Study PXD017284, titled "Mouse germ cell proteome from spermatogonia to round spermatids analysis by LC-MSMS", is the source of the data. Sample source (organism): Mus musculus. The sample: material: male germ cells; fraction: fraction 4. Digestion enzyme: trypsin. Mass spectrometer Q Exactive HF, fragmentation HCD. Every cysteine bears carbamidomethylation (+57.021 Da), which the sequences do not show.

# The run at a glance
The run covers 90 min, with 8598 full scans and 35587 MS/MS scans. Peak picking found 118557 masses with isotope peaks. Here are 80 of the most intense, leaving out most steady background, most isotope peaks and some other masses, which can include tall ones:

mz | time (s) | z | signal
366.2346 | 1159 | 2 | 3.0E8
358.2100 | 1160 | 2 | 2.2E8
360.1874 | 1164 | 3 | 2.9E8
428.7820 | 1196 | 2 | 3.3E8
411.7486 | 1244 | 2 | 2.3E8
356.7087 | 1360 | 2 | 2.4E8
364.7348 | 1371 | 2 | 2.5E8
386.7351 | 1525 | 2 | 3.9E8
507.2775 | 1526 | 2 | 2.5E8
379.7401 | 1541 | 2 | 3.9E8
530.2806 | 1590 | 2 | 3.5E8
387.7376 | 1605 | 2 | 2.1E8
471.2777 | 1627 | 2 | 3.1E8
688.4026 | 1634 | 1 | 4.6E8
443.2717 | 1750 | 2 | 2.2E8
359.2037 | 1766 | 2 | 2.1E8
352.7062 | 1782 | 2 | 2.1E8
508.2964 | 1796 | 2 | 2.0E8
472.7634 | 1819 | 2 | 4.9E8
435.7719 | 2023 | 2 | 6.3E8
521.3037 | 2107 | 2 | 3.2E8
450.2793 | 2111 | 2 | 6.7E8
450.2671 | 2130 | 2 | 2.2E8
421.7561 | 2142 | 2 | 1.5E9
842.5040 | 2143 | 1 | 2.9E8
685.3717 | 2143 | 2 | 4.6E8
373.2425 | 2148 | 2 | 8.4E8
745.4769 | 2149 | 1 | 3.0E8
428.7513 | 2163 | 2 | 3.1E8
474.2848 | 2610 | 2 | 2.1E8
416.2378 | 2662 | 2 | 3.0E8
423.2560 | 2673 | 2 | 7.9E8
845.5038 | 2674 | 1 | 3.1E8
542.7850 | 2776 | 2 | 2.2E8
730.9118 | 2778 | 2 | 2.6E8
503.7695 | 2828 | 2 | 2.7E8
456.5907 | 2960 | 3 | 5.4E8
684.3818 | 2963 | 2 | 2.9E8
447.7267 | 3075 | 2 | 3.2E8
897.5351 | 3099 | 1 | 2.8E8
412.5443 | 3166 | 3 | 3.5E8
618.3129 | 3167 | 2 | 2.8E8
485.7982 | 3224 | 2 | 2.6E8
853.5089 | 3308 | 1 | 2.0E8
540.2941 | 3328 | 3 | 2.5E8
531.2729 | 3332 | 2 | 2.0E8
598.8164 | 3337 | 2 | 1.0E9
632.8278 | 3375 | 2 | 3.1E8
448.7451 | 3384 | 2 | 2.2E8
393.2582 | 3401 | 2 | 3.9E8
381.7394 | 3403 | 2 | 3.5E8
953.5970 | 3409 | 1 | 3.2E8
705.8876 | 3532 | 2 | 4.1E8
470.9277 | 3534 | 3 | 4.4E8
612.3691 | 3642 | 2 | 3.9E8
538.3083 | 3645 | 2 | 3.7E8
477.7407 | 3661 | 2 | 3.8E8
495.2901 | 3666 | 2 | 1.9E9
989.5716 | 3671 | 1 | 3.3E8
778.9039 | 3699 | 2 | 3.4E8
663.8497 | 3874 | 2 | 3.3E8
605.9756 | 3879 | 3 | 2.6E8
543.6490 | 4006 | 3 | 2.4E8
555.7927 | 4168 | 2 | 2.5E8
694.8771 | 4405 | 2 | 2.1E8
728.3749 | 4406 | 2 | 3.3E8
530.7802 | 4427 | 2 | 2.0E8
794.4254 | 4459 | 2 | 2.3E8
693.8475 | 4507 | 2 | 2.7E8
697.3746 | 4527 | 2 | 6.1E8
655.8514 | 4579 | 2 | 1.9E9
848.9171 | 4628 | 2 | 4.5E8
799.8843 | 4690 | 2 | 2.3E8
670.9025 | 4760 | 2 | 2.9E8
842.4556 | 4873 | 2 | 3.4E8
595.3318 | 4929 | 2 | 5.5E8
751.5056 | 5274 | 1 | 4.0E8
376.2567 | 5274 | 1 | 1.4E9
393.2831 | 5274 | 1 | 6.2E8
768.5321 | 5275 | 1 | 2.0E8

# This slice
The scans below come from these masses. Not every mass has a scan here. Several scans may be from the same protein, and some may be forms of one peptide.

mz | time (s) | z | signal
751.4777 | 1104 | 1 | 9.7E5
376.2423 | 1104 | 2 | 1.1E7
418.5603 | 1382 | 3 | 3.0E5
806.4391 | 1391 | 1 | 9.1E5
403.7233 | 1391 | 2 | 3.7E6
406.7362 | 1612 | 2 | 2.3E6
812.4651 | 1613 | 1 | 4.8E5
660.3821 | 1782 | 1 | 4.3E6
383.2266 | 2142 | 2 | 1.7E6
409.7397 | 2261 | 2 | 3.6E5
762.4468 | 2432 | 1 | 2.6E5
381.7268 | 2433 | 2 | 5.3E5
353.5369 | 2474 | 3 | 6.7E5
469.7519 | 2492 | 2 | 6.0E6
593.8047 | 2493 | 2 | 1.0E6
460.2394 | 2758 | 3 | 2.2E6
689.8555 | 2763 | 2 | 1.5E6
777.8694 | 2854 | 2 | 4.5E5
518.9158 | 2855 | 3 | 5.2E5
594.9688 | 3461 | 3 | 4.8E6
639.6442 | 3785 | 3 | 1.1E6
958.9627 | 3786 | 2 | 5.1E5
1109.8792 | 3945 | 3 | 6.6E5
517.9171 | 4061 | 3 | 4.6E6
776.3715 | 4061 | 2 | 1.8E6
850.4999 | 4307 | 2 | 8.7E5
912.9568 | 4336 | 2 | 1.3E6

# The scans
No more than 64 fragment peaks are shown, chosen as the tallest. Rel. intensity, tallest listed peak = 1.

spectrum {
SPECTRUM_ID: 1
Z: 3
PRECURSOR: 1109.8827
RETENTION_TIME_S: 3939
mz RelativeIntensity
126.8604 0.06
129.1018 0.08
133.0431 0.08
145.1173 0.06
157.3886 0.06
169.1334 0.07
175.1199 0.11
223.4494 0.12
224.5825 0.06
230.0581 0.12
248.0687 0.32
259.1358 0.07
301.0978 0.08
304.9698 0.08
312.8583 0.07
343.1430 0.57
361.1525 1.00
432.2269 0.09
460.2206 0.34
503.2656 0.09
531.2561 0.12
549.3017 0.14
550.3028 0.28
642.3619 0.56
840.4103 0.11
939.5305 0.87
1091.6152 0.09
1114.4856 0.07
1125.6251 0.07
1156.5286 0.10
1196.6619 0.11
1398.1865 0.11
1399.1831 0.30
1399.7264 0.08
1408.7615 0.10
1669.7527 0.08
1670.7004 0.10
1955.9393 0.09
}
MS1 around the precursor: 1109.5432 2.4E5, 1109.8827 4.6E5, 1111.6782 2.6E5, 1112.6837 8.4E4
Peptide: unassigned

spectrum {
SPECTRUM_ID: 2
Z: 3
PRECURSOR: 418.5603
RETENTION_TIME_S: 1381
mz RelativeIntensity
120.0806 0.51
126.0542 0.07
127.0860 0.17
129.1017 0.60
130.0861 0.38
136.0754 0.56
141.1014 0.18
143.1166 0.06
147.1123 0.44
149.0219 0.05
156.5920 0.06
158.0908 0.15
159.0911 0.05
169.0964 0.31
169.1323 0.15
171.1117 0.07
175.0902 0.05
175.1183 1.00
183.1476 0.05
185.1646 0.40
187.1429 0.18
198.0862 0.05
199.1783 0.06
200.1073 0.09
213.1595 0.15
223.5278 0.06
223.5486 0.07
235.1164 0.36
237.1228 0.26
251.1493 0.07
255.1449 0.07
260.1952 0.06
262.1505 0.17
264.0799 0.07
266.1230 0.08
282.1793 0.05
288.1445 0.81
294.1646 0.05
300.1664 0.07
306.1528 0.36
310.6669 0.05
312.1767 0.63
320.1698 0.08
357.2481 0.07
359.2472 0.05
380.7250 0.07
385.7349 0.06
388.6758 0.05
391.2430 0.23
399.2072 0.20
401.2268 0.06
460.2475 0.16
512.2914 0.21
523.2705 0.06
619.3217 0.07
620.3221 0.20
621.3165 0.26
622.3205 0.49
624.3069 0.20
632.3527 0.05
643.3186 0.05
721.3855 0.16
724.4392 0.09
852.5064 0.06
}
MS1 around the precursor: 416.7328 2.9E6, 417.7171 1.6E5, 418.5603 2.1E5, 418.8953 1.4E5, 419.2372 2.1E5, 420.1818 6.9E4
Peptide: TYHQLVLHSR (0.99)
Source protein: Zinc finger protein 217 (Zfp217, Q3U0X6)
Ion assignments: y1 (175.1183); y2 (262.1505); y3 (399.2072); y3 2+ (200.1073); y4 (512.2914); y6 (724.4392); y7 (852.5064); b5 (643.3186); y1-NH3 (158.0908); a2 (237.1228); immonium Y (136.0754)

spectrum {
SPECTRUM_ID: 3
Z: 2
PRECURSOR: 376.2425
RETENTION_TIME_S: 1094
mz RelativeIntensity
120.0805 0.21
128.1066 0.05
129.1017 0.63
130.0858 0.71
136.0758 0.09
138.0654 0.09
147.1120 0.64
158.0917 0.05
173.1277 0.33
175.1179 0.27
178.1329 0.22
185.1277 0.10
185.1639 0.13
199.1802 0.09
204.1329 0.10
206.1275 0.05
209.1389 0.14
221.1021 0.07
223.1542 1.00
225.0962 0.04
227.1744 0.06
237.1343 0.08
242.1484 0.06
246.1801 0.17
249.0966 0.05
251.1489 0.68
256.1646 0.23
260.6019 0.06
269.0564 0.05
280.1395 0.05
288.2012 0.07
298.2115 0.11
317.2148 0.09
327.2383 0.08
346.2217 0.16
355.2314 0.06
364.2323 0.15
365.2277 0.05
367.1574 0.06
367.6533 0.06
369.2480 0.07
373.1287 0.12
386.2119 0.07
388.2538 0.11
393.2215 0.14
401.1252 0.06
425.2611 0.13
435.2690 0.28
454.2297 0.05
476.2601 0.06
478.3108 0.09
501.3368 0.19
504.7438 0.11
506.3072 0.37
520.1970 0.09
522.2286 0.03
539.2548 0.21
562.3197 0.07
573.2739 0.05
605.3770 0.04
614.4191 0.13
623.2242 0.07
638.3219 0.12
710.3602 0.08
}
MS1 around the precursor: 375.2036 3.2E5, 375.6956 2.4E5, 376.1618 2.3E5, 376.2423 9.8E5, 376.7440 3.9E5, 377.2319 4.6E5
Peptide: HIIAAVK (0.99)
Source protein: Transketolase-like protein 2 (Tktl2, Q9D4D4)
Ion assignments: y1 (147.1120); y2 (246.1801); y3 (317.2148); y4 (388.2538); y5 (501.3368); y6 (614.4191); b2 (251.1489); b3 (364.2323); b4 (435.2690); b5 (506.3072); b6 (605.3770); y1-H2O (129.1017); y1-NH3 (130.0858); b3-H2O (346.2217); a2 (223.1542); a5 (478.3108); internal IA (185.1277); internal II-CO (199.1802); internal II (227.1744); internal AAV (242.1484); internal IAA (256.1646); internal IIA (298.2115); internal IAAV (355.2314); internal IIAA (369.2480)

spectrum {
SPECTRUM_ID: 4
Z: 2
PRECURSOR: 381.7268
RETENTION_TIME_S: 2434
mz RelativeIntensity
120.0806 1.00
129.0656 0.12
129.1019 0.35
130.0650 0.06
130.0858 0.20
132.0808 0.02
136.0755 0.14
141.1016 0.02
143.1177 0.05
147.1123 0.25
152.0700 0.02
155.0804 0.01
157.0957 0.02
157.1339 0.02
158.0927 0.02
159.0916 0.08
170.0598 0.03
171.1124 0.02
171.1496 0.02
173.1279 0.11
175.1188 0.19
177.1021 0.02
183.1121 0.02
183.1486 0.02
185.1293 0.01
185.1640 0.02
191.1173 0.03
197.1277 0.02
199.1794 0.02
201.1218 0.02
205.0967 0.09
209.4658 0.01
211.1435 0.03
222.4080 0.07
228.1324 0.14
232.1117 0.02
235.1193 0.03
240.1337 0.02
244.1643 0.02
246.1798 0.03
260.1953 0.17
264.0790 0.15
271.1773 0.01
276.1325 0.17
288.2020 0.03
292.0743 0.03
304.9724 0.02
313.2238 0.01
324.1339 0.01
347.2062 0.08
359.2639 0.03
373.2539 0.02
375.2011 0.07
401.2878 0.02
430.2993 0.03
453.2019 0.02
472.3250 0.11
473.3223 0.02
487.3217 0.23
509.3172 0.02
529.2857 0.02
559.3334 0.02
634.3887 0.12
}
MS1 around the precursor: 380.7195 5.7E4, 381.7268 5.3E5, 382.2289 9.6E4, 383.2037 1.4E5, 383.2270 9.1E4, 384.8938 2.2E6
Peptide: GAFGAVIK (0.99)
Source protein: eIF-2-alpha kinase GCN2 (Eif2ak4, Q9QZ05)
Ion assignments: y1 (147.1123); y2 (260.1953); y3 (359.2639); y4 (430.2993); y5 (487.3217); y5 2+ (244.1643); y6 (634.3887); b2 (129.0656); b3 (276.1325); y1-H2O (129.1019); y1-NH3 (130.0858); internal AV-CO (143.1177); internal AV (171.1124); internal FG-CO (177.1021); internal FG (205.0967); internal GAV (228.1324); internal FGAV (375.2011); immonium F (120.0806)

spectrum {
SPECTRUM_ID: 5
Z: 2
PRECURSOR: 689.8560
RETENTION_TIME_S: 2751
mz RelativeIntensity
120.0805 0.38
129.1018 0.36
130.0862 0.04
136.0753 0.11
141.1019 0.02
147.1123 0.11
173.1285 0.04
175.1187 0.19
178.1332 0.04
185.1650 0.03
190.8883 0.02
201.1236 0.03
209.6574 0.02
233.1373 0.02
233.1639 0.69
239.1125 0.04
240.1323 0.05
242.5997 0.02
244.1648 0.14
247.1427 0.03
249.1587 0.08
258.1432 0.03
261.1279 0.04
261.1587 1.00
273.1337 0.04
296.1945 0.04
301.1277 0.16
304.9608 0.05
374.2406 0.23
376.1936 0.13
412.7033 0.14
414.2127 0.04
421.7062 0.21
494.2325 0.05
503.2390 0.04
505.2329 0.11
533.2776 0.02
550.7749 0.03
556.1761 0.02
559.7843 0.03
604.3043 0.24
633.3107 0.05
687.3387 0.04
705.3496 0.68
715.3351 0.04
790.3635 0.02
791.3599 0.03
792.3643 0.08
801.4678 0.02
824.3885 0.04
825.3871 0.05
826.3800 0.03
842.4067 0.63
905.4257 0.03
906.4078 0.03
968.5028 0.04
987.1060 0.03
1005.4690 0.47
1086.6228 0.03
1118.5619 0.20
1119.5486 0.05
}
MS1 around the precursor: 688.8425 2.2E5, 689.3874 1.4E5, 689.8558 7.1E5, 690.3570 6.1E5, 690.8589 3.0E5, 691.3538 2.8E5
Peptide: LFLYHTVENSR (0.99)
Source protein: Ribosomal oxygenase 1 (Riox1, Q9JJF3)
Ion assignments: y1 (175.1187); y3 (376.1936); y4 (505.2329); y5 (604.3043); y6 (705.3496); y7 (842.4067); y7 2+ (421.7062); y8 (1005.4690); y8 2+ (503.2390); y9 (1118.5619); y9 2+ (559.7843); y10 2+ (633.3107); b2 (261.1587); b3 (374.2406); y6-H2O (687.3387); y7-H2O (824.3885); y7-NH3 (825.3871); y7-H2O 2+ (412.7033); y8-H2O 2+ (494.2325); b9-NH3 2+ (550.7749); a2 (233.1639); internal TV-CO (173.1285); internal TV (201.1236); internal HT (239.1125); internal YH-CO (273.1337); internal YH (301.1277); internal LYH (414.2127); immonium F (120.0805); immonium Y (136.0753)

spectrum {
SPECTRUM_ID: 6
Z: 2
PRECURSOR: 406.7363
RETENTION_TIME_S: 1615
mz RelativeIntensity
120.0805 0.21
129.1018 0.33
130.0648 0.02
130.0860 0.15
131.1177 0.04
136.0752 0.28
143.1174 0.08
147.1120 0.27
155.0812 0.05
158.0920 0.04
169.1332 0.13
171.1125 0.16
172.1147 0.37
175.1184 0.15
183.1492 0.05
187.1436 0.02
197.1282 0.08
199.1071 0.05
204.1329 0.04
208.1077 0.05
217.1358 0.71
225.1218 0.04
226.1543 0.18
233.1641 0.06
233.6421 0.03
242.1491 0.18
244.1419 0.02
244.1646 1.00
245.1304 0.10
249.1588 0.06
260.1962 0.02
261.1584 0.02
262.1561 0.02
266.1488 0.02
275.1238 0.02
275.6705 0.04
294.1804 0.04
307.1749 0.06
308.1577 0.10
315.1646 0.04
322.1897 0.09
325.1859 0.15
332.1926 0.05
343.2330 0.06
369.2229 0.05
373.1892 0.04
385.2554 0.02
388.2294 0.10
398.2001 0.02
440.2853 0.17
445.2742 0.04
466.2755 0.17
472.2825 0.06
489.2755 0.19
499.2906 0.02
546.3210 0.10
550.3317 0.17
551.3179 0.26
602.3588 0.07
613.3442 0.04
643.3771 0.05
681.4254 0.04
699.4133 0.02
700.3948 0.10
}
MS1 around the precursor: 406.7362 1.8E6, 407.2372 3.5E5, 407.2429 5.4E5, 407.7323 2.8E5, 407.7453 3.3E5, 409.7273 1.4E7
Peptide: MLQPVPK (0.99)
Source protein: Snf2-related CREBBP activator protein (Srcap, A0A087WQ44)
Ion assignments: y1 (147.1120); y2 (244.1646); y3 (343.2330); y4 (440.2853); y6 (681.4254); b2 (245.1304); b3 (373.1892); y1-H2O (129.1018); y1-NH3 (130.0860); y2-H2O (226.1543); y5-NH3 (551.3179); a2 (217.1358); internal PVP (294.1804); internal QPV (325.1859)

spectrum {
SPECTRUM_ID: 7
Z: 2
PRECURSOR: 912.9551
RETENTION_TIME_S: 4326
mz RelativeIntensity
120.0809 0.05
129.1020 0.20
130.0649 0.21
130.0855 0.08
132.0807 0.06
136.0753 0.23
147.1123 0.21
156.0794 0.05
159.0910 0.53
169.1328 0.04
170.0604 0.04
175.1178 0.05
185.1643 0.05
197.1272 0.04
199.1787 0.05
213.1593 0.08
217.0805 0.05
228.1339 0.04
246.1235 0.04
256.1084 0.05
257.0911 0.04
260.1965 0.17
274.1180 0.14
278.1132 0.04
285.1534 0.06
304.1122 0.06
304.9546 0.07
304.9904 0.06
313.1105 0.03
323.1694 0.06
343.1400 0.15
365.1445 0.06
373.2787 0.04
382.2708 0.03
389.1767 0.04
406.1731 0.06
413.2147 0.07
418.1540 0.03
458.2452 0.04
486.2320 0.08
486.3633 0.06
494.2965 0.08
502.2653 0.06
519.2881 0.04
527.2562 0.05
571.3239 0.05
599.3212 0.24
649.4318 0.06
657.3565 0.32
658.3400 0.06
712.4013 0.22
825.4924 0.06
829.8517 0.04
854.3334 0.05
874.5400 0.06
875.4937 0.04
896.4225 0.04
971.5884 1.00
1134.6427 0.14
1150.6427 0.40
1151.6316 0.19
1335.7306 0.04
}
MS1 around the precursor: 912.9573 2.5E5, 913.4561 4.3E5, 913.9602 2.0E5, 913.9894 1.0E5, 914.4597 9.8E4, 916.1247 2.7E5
Peptide: WSSESNYPPQYLILK (0.99)
Source protein: Muskelin (Mkln1, O89050)
Ion assignments: y1 (147.1123); y2 (260.1965); y3 (373.2787); y4 (486.3633); y5 (649.4318); y7 (874.5400); y8 (971.5884); y9 (1134.6427); y11 (1335.7306); b2 (274.1180); b7 (854.3334); y1-H2O (129.1020); y1-NH3 (130.0855); b2-H2O (256.1084); b3-H2O (343.1400); a2 (246.1235); internal SE (217.0805); internal NY (278.1132); internal SSE (304.1122); internal PPQ (323.1694); internal SNY (365.1445); internal SESN (418.1540); internal YPPQ (486.2320); internal PQYL (502.2653); internal PPQYL (599.3212); internal PPQYLI (712.4013); immonium Y (136.0753); immonium W (159.0910)

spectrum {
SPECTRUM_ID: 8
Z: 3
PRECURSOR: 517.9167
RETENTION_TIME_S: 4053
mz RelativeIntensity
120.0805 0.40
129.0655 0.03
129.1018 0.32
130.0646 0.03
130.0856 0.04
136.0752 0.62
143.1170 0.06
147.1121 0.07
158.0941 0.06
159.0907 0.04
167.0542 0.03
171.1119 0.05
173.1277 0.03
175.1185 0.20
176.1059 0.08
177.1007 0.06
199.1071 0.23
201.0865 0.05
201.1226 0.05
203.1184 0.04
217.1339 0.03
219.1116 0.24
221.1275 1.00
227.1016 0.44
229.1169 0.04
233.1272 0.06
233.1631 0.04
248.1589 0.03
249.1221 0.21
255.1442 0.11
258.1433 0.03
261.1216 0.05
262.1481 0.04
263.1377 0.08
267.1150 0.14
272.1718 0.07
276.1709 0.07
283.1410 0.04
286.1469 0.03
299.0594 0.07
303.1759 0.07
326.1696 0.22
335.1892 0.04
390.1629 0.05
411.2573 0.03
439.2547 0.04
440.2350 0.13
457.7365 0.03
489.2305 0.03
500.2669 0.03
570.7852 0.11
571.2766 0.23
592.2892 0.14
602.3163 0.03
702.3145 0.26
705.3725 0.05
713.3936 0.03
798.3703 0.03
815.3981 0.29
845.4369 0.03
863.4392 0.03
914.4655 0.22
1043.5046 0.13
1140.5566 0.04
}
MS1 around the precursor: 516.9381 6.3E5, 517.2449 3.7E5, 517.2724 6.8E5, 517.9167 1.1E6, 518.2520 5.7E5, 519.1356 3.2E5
Peptide: TFYPEVLMMHQR (0.99)
Source protein: Zinc finger protein 217 (Zfp217, Q3U0X6)
Ion assignments: y1 (175.1185); y2 (303.1759); y3 (440.2350); y4 (571.2766); y5 (702.3145); y6 (815.3981); y7 (914.4655); y7 2+ (457.7365); y8 (1043.5046); y9 (1140.5566); y9 2+ (570.7852); b2 (249.1221); y1-NH3 (158.0941); y6-NH3 (798.3703); a2 (221.1275); internal PE-CO (199.1071); internal EV-CO (201.1226); internal PE (227.1016); internal EV (229.1169); internal YP-CO (233.1272); internal YP (261.1216); internal PEV (326.1696); internal YPE (390.1629); internal PEVL (439.2547); internal YPEV (489.2305); immonium F (120.0805); immonium Y (136.0752)

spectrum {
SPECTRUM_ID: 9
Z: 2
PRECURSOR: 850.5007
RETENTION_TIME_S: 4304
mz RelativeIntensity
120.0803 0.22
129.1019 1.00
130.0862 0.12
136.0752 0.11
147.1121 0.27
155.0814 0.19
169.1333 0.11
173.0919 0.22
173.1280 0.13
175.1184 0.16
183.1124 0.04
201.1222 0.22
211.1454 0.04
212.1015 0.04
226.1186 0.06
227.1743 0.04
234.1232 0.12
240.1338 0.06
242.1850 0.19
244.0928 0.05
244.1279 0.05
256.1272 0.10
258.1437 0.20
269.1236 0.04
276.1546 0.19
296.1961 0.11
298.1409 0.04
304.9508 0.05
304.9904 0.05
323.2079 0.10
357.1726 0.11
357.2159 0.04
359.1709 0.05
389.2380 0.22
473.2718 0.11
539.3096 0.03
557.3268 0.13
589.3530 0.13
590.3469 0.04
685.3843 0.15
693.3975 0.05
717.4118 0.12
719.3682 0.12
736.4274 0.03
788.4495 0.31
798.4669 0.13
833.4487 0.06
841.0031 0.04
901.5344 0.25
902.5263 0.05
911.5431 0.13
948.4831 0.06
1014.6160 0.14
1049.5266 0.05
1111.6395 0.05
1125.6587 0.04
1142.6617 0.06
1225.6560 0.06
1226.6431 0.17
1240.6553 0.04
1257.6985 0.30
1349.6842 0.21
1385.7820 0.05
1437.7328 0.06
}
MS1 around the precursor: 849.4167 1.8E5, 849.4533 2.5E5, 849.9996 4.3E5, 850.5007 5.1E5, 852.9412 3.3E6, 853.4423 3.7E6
Peptide: LSLKDQLIAQSLLEK selected as M+1 (0.99)
Source protein: Rho guanine nucleotide exchange factor 18 (Arhgef18, Q6P9R4)
Ion assignments: y1 (147.1121); y2 (276.1546); y3 (389.2380); y5 (589.3530); y6 (717.4118); y7 (788.4495); y8 (901.5344); y9 (1014.6160); y11 (1257.6985); y12 (1385.7820); y12 2+ (693.3975); b2 (201.1222); b5 (557.3268); b6 (685.3843); b7 (798.4669); b8 (911.5431); y1-H2O (129.1019); y1-NH3 (130.0862); y2-H2O (258.1437); b2-H2O (183.1124); b3-H2O (296.1961); a2 (173.1280); internal LI (227.1743); internal LK (242.1850); internal DQ (244.0928); internal KD (244.1279); internal DQL (357.1726)

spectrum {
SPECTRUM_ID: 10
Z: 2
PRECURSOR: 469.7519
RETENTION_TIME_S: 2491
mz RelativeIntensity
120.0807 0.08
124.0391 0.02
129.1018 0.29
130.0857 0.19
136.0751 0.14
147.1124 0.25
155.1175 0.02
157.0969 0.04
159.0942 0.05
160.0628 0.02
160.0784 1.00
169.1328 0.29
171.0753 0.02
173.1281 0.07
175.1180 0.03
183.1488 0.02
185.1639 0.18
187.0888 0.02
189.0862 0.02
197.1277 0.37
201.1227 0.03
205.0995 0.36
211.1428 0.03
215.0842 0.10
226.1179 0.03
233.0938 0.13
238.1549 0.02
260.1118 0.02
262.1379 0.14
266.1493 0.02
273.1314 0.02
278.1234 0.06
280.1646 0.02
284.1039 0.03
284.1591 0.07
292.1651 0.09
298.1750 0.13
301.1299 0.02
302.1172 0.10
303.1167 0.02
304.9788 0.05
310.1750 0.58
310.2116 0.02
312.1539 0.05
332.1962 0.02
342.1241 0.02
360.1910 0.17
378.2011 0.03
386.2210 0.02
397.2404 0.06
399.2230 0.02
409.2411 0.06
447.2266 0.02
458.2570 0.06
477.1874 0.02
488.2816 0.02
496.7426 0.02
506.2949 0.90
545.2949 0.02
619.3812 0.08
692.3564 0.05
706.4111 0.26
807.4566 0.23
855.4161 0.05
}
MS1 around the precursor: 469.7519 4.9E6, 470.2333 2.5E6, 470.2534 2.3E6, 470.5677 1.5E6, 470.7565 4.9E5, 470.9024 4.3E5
Peptide: MTSLPVYK (0.99)
Source protein: Transketolase-like protein 2 (Tktl2, Q9D4D4)
Ion assignments: y1 (147.1124); y2 (310.1750); y3 (409.2411); y4 (506.2949); y5 (619.3812); y6 (706.4111); y7 (807.4566); b2 (233.0938); y1-H2O (129.1018); y1-NH3 (130.0857); y2-H2O (292.1651); y4-H2O (488.2816); b2-H2O (215.0842); b3-H2O (302.1172); a2 (205.0995); internal PV-CO (169.1328); internal TS-H2O (171.0753); internal SL-CO (173.1281); internal LP-CO (183.1488); internal TS (189.0862); internal PV (197.1277); internal SL (201.1227); internal LP (211.1428); internal SLP-H2O (280.1646); internal SLP (298.1750); internal LPV (310.2116); internal PVY (360.1910); internal SLPV (397.2404); internal TSLP (399.2230); immonium Y (136.0751)

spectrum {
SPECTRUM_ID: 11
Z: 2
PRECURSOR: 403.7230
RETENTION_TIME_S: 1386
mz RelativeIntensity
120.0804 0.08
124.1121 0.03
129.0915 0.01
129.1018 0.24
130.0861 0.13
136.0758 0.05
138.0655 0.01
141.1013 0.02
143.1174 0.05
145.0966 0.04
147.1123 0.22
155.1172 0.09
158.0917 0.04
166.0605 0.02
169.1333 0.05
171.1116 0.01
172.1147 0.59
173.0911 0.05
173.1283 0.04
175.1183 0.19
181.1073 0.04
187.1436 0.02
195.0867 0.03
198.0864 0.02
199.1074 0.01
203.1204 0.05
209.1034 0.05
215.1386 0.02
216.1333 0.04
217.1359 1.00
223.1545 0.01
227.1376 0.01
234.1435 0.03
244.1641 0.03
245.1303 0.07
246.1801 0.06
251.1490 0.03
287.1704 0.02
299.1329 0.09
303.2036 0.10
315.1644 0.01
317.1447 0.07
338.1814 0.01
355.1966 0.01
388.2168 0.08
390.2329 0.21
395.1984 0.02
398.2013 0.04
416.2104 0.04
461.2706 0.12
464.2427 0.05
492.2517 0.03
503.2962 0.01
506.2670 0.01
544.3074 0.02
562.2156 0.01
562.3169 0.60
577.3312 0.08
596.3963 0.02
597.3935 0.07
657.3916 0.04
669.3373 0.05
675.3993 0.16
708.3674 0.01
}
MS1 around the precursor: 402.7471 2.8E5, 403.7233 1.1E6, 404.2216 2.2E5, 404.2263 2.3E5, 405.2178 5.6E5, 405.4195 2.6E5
Peptide: MITASGVK (0.99)
Source protein: Origin recognition complex subunit 6 (Orc6, Q66JV6)
Ion assignments: y1 (147.1123); y2 (246.1801); y3 (303.2036); y4 (390.2329); y5 (461.2706); y6 (562.3169); y7 (675.3993); b2 (245.1303); y1-H2O (129.1018); y1-NH3 (130.0861); y6-H2O (544.3074); y7-H2O (657.3916); a2 (217.1359); internal TA-CO (145.0966); internal TA (173.0911); internal IT-CO (187.1436); internal IT (215.1386); internal ASGV (315.1644); internal TASG (317.1447)

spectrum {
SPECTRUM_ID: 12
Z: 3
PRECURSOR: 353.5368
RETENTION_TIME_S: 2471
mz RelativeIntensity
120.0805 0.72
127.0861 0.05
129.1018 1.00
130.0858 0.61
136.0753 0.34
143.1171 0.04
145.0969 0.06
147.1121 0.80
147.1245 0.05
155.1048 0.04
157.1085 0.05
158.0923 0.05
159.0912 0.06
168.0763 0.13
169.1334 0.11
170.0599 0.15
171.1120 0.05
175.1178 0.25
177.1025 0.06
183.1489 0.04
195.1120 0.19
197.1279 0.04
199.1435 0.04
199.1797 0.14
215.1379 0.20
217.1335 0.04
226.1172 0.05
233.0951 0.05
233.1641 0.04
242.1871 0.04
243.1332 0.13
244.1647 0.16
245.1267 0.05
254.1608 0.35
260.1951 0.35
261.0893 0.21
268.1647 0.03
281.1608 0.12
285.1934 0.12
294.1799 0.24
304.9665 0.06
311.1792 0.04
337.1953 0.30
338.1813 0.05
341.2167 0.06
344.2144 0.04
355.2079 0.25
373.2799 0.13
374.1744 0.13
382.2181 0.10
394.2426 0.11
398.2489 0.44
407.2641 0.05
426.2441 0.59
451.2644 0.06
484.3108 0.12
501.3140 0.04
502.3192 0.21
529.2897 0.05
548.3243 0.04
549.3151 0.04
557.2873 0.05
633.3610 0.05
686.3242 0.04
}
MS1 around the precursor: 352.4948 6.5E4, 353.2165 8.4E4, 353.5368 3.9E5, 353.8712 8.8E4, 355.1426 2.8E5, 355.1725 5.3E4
Peptide: RPTAMELLK (0.99)
Source protein: eIF-2-alpha kinase GCN2 (Eif2ak4, Q9QZ05)
Ion assignments: y1 (147.1121); y2 (260.1951); y3 (373.2799); y4 (502.3192); y5 (633.3610); b2 (254.1608); b3 (355.2079); b4 (426.2441); b5 (557.2873); b6 (686.3242); y1-H2O (129.1018); y1-NH3 (130.0858); y2-H2O (242.1871); y4-H2O (484.3108); b3-H2O (337.1953); b3-NH3 (338.1813); a4 (398.2489); a5 (529.2897); internal MEL (374.1744)

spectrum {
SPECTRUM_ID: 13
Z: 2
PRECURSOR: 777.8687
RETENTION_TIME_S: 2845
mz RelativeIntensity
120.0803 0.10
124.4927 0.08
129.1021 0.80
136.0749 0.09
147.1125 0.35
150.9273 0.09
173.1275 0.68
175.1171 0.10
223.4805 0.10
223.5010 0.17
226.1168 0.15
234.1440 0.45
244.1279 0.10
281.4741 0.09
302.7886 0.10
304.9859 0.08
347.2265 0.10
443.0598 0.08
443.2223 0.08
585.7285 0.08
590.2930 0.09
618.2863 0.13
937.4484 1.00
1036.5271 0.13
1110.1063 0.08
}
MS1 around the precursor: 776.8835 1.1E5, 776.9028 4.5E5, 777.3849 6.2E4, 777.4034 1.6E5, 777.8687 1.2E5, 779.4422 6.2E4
Peptide: KDSGMVPMTGFTQR (0.90)
Source protein: Muskelin (Mkln1, O89050)
Ion assignments: y1 (175.1171); y8 (937.4484); y9 (1036.5271); b2 (244.1279); b6 (618.2863); y5-H2O (590.2930); b2-H2O (226.1168); immonium F (120.0803)

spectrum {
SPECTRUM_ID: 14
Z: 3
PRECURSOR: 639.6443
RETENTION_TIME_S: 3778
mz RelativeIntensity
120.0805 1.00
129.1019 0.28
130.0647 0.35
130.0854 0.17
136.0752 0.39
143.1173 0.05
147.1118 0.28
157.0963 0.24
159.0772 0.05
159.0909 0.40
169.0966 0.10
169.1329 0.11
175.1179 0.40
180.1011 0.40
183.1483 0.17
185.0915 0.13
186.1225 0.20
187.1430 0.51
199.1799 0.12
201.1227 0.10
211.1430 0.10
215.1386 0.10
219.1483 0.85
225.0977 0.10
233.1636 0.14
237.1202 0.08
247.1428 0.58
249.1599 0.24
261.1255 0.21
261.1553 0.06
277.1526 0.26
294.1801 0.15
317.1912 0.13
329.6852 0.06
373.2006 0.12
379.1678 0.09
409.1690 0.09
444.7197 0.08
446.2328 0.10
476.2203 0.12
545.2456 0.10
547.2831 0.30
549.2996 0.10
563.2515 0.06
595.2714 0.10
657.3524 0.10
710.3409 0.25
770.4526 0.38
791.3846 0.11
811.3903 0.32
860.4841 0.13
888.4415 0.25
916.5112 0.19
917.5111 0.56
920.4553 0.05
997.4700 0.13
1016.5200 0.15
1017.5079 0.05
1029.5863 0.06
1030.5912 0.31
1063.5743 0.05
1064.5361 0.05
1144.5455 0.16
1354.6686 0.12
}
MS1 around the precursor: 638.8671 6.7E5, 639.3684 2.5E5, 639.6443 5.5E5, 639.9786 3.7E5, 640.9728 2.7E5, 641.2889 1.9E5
Peptide: SPGPSHPIFWTYTEAAR (0.99)
Source protein: Snf2-related CREBBP activator protein (Srcap, A0A087WQ44)
Ion assignments: y1 (175.1179); y3 (317.1912); y4 (446.2328); y5 (547.2831); y6 (710.3409); y7 (811.3903); y8 (997.4700); y9 (1144.5455); y11 (1354.6686); b2 (185.0915); b6 (563.2515); b9 (920.4553); b6-H2O (545.2456); a2 (157.0963); internal GPSH (379.1678); internal PGPSH (476.2203); immonium F (120.0805); immonium Y (136.0752); immonium W (159.0909)

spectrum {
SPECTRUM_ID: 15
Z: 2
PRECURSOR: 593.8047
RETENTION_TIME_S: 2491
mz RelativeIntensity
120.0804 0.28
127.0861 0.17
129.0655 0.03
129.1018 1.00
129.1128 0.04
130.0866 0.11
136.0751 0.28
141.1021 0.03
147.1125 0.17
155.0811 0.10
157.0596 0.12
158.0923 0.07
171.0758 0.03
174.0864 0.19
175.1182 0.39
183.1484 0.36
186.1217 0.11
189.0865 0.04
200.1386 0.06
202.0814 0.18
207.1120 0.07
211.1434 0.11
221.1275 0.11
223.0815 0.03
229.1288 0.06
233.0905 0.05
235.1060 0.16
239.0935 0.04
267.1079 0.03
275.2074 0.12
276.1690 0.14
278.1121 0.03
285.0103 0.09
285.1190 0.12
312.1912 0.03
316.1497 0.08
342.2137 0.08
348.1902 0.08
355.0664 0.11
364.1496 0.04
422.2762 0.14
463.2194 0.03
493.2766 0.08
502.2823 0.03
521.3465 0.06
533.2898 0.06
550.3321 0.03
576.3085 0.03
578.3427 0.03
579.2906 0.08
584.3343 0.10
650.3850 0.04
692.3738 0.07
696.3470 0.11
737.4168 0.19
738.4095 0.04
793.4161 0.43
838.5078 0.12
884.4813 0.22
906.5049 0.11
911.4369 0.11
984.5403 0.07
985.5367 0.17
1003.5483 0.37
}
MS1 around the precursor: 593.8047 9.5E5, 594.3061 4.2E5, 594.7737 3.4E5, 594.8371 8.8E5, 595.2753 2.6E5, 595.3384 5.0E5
Peptide: NSTFSEVFKK (0.99)
Source protein: Transketolase-like protein 2 (Tktl2, Q9D4D4)
Ion assignments: y1 (147.1125); y2 (275.2074); y3 (422.2762); y4 (521.3465); y5 (650.3850); y6 (737.4168); y7 (884.4813); y8 (985.5367); y8 2+ (493.2766); b2 (202.0814); y1-H2O (129.1018); y1-NH3 (130.0866); b3-H2O (285.1190); a2 (174.0864); internal SEV (316.1497); internal FSE (364.1496); internal FSEV (463.2194); immonium F (120.0804)

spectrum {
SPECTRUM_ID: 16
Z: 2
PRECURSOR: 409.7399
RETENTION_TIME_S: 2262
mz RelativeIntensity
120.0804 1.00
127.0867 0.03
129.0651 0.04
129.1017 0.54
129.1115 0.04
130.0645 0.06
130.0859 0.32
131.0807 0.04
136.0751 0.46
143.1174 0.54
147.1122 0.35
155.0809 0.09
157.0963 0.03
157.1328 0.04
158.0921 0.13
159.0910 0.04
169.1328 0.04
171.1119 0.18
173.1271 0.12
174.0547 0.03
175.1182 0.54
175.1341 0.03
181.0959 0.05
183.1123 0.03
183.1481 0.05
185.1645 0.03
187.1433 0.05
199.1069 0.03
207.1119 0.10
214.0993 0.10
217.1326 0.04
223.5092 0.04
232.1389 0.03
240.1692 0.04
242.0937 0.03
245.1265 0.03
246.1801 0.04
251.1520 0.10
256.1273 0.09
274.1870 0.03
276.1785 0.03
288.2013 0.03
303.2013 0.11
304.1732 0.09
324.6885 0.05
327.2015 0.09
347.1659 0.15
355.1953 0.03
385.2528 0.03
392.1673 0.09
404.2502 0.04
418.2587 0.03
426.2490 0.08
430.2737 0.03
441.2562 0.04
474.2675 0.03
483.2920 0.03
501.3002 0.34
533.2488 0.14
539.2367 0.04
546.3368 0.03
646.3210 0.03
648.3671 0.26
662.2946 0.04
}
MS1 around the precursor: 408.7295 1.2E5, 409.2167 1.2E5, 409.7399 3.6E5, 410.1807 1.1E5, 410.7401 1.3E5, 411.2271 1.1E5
Peptide: AVFPTGVK (0.99)
Source protein: Gamma-tubulin complex component 6 (Tubgcp6, G5E8P0)
Ion assignments: y1 (147.1122); y2 (246.1801); y3 (303.2013); y4 (404.2502); y5 (501.3002); y5 2+ (251.1520); y6 (648.3671); y6 2+ (324.6885); b2 (171.1119); y1-H2O (129.1017); y1-NH3 (130.0859); y5-H2O (483.2920); a2 (143.1174); internal GV (157.0963); internal PT-H2O (181.0959); internal PT (199.1069); internal FP-CO (217.1326); internal FP (245.1265); internal PTG (256.1273); internal PTGV (355.1953); immonium F (120.0804)

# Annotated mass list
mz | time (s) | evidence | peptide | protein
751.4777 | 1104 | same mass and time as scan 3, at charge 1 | HIIAAVK | Tktl2
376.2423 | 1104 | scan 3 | HIIAAVK | Tktl2
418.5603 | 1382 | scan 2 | TYHQLVLHSR | Zfp217
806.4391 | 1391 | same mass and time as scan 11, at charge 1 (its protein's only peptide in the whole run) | MITASGVK | Orc6 (rests on one peptide)
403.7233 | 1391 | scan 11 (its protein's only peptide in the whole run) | MITASGVK | Orc6 (rests on one peptide)
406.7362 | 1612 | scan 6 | MLQPVPK | Srcap
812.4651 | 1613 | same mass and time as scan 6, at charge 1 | MLQPVPK | Srcap
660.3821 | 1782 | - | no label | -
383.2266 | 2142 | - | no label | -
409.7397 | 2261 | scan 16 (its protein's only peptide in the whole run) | AVFPTGVK | Tubgcp6 (rests on one peptide)
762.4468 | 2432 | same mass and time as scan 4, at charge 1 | GAFGAVIK | Eif2ak4
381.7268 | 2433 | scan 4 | GAFGAVIK | Eif2ak4
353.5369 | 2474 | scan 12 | RPTAMELLK | Eif2ak4
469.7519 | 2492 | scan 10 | MTSLPVYK | Tktl2
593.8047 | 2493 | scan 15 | NSTFSEVFKK | Tktl2
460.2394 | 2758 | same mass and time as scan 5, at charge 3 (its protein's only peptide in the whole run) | LFLYHTVENSR | Riox1 (rests on one peptide)
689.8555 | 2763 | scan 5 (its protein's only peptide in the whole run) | LFLYHTVENSR | Riox1 (rests on one peptide)
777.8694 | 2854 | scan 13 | KDSGMVPMTGFTQR | Mkln1
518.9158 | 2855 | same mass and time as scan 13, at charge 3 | KDSGMVPMTGFTQR | Mkln1
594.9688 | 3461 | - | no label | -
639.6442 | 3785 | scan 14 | SPGPSHPIFWTYTEAAR | Srcap
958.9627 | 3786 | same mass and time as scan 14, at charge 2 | SPGPSHPIFWTYTEAAR | Srcap
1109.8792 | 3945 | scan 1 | no label | -
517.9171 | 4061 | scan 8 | TFYPEVLMMHQR | Zfp217
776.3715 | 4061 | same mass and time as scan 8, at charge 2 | TFYPEVLMMHQR | Zfp217
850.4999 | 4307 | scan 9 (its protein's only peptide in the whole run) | LSLKDQLIAQSLLEK selected as M+1 | Arhgef18 (rests on one peptide)
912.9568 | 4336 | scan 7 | WSSESNYPPQYLILK | Mkln1

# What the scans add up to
- Scans 2 and 8: 2 peptides of Zinc finger protein 217 (Zfp217, Q3U0X6). These scans cover residues 394-403 and 713-724 of its 1041 residues.
- Scans 3, 10 and 15: 3 peptides of Transketolase-like protein 2 (Tktl2, Q9D4D4). These scans cover residues 308-315, 349-358 and 616-622 of its 627 residues.
- Scans 4 and 12: 2 peptides of eIF-2-alpha kinase GCN2 (Eif2ak4, Q9QZ05). These scans cover residues 598-605 and 988-996 of its 1648 residues.
- Scans 6 and 14: 2 peptides of Snf2-related CREBBP activator protein (Srcap, A0A087WQ44). These scans cover residues 1009-1015 and 1940-1956 of its 3271 residues.
- Scans 7 and 13: 2 peptides of Muskelin (Mkln1, O89050). These scans cover residues 47-61 and 504-517 of its 735 residues.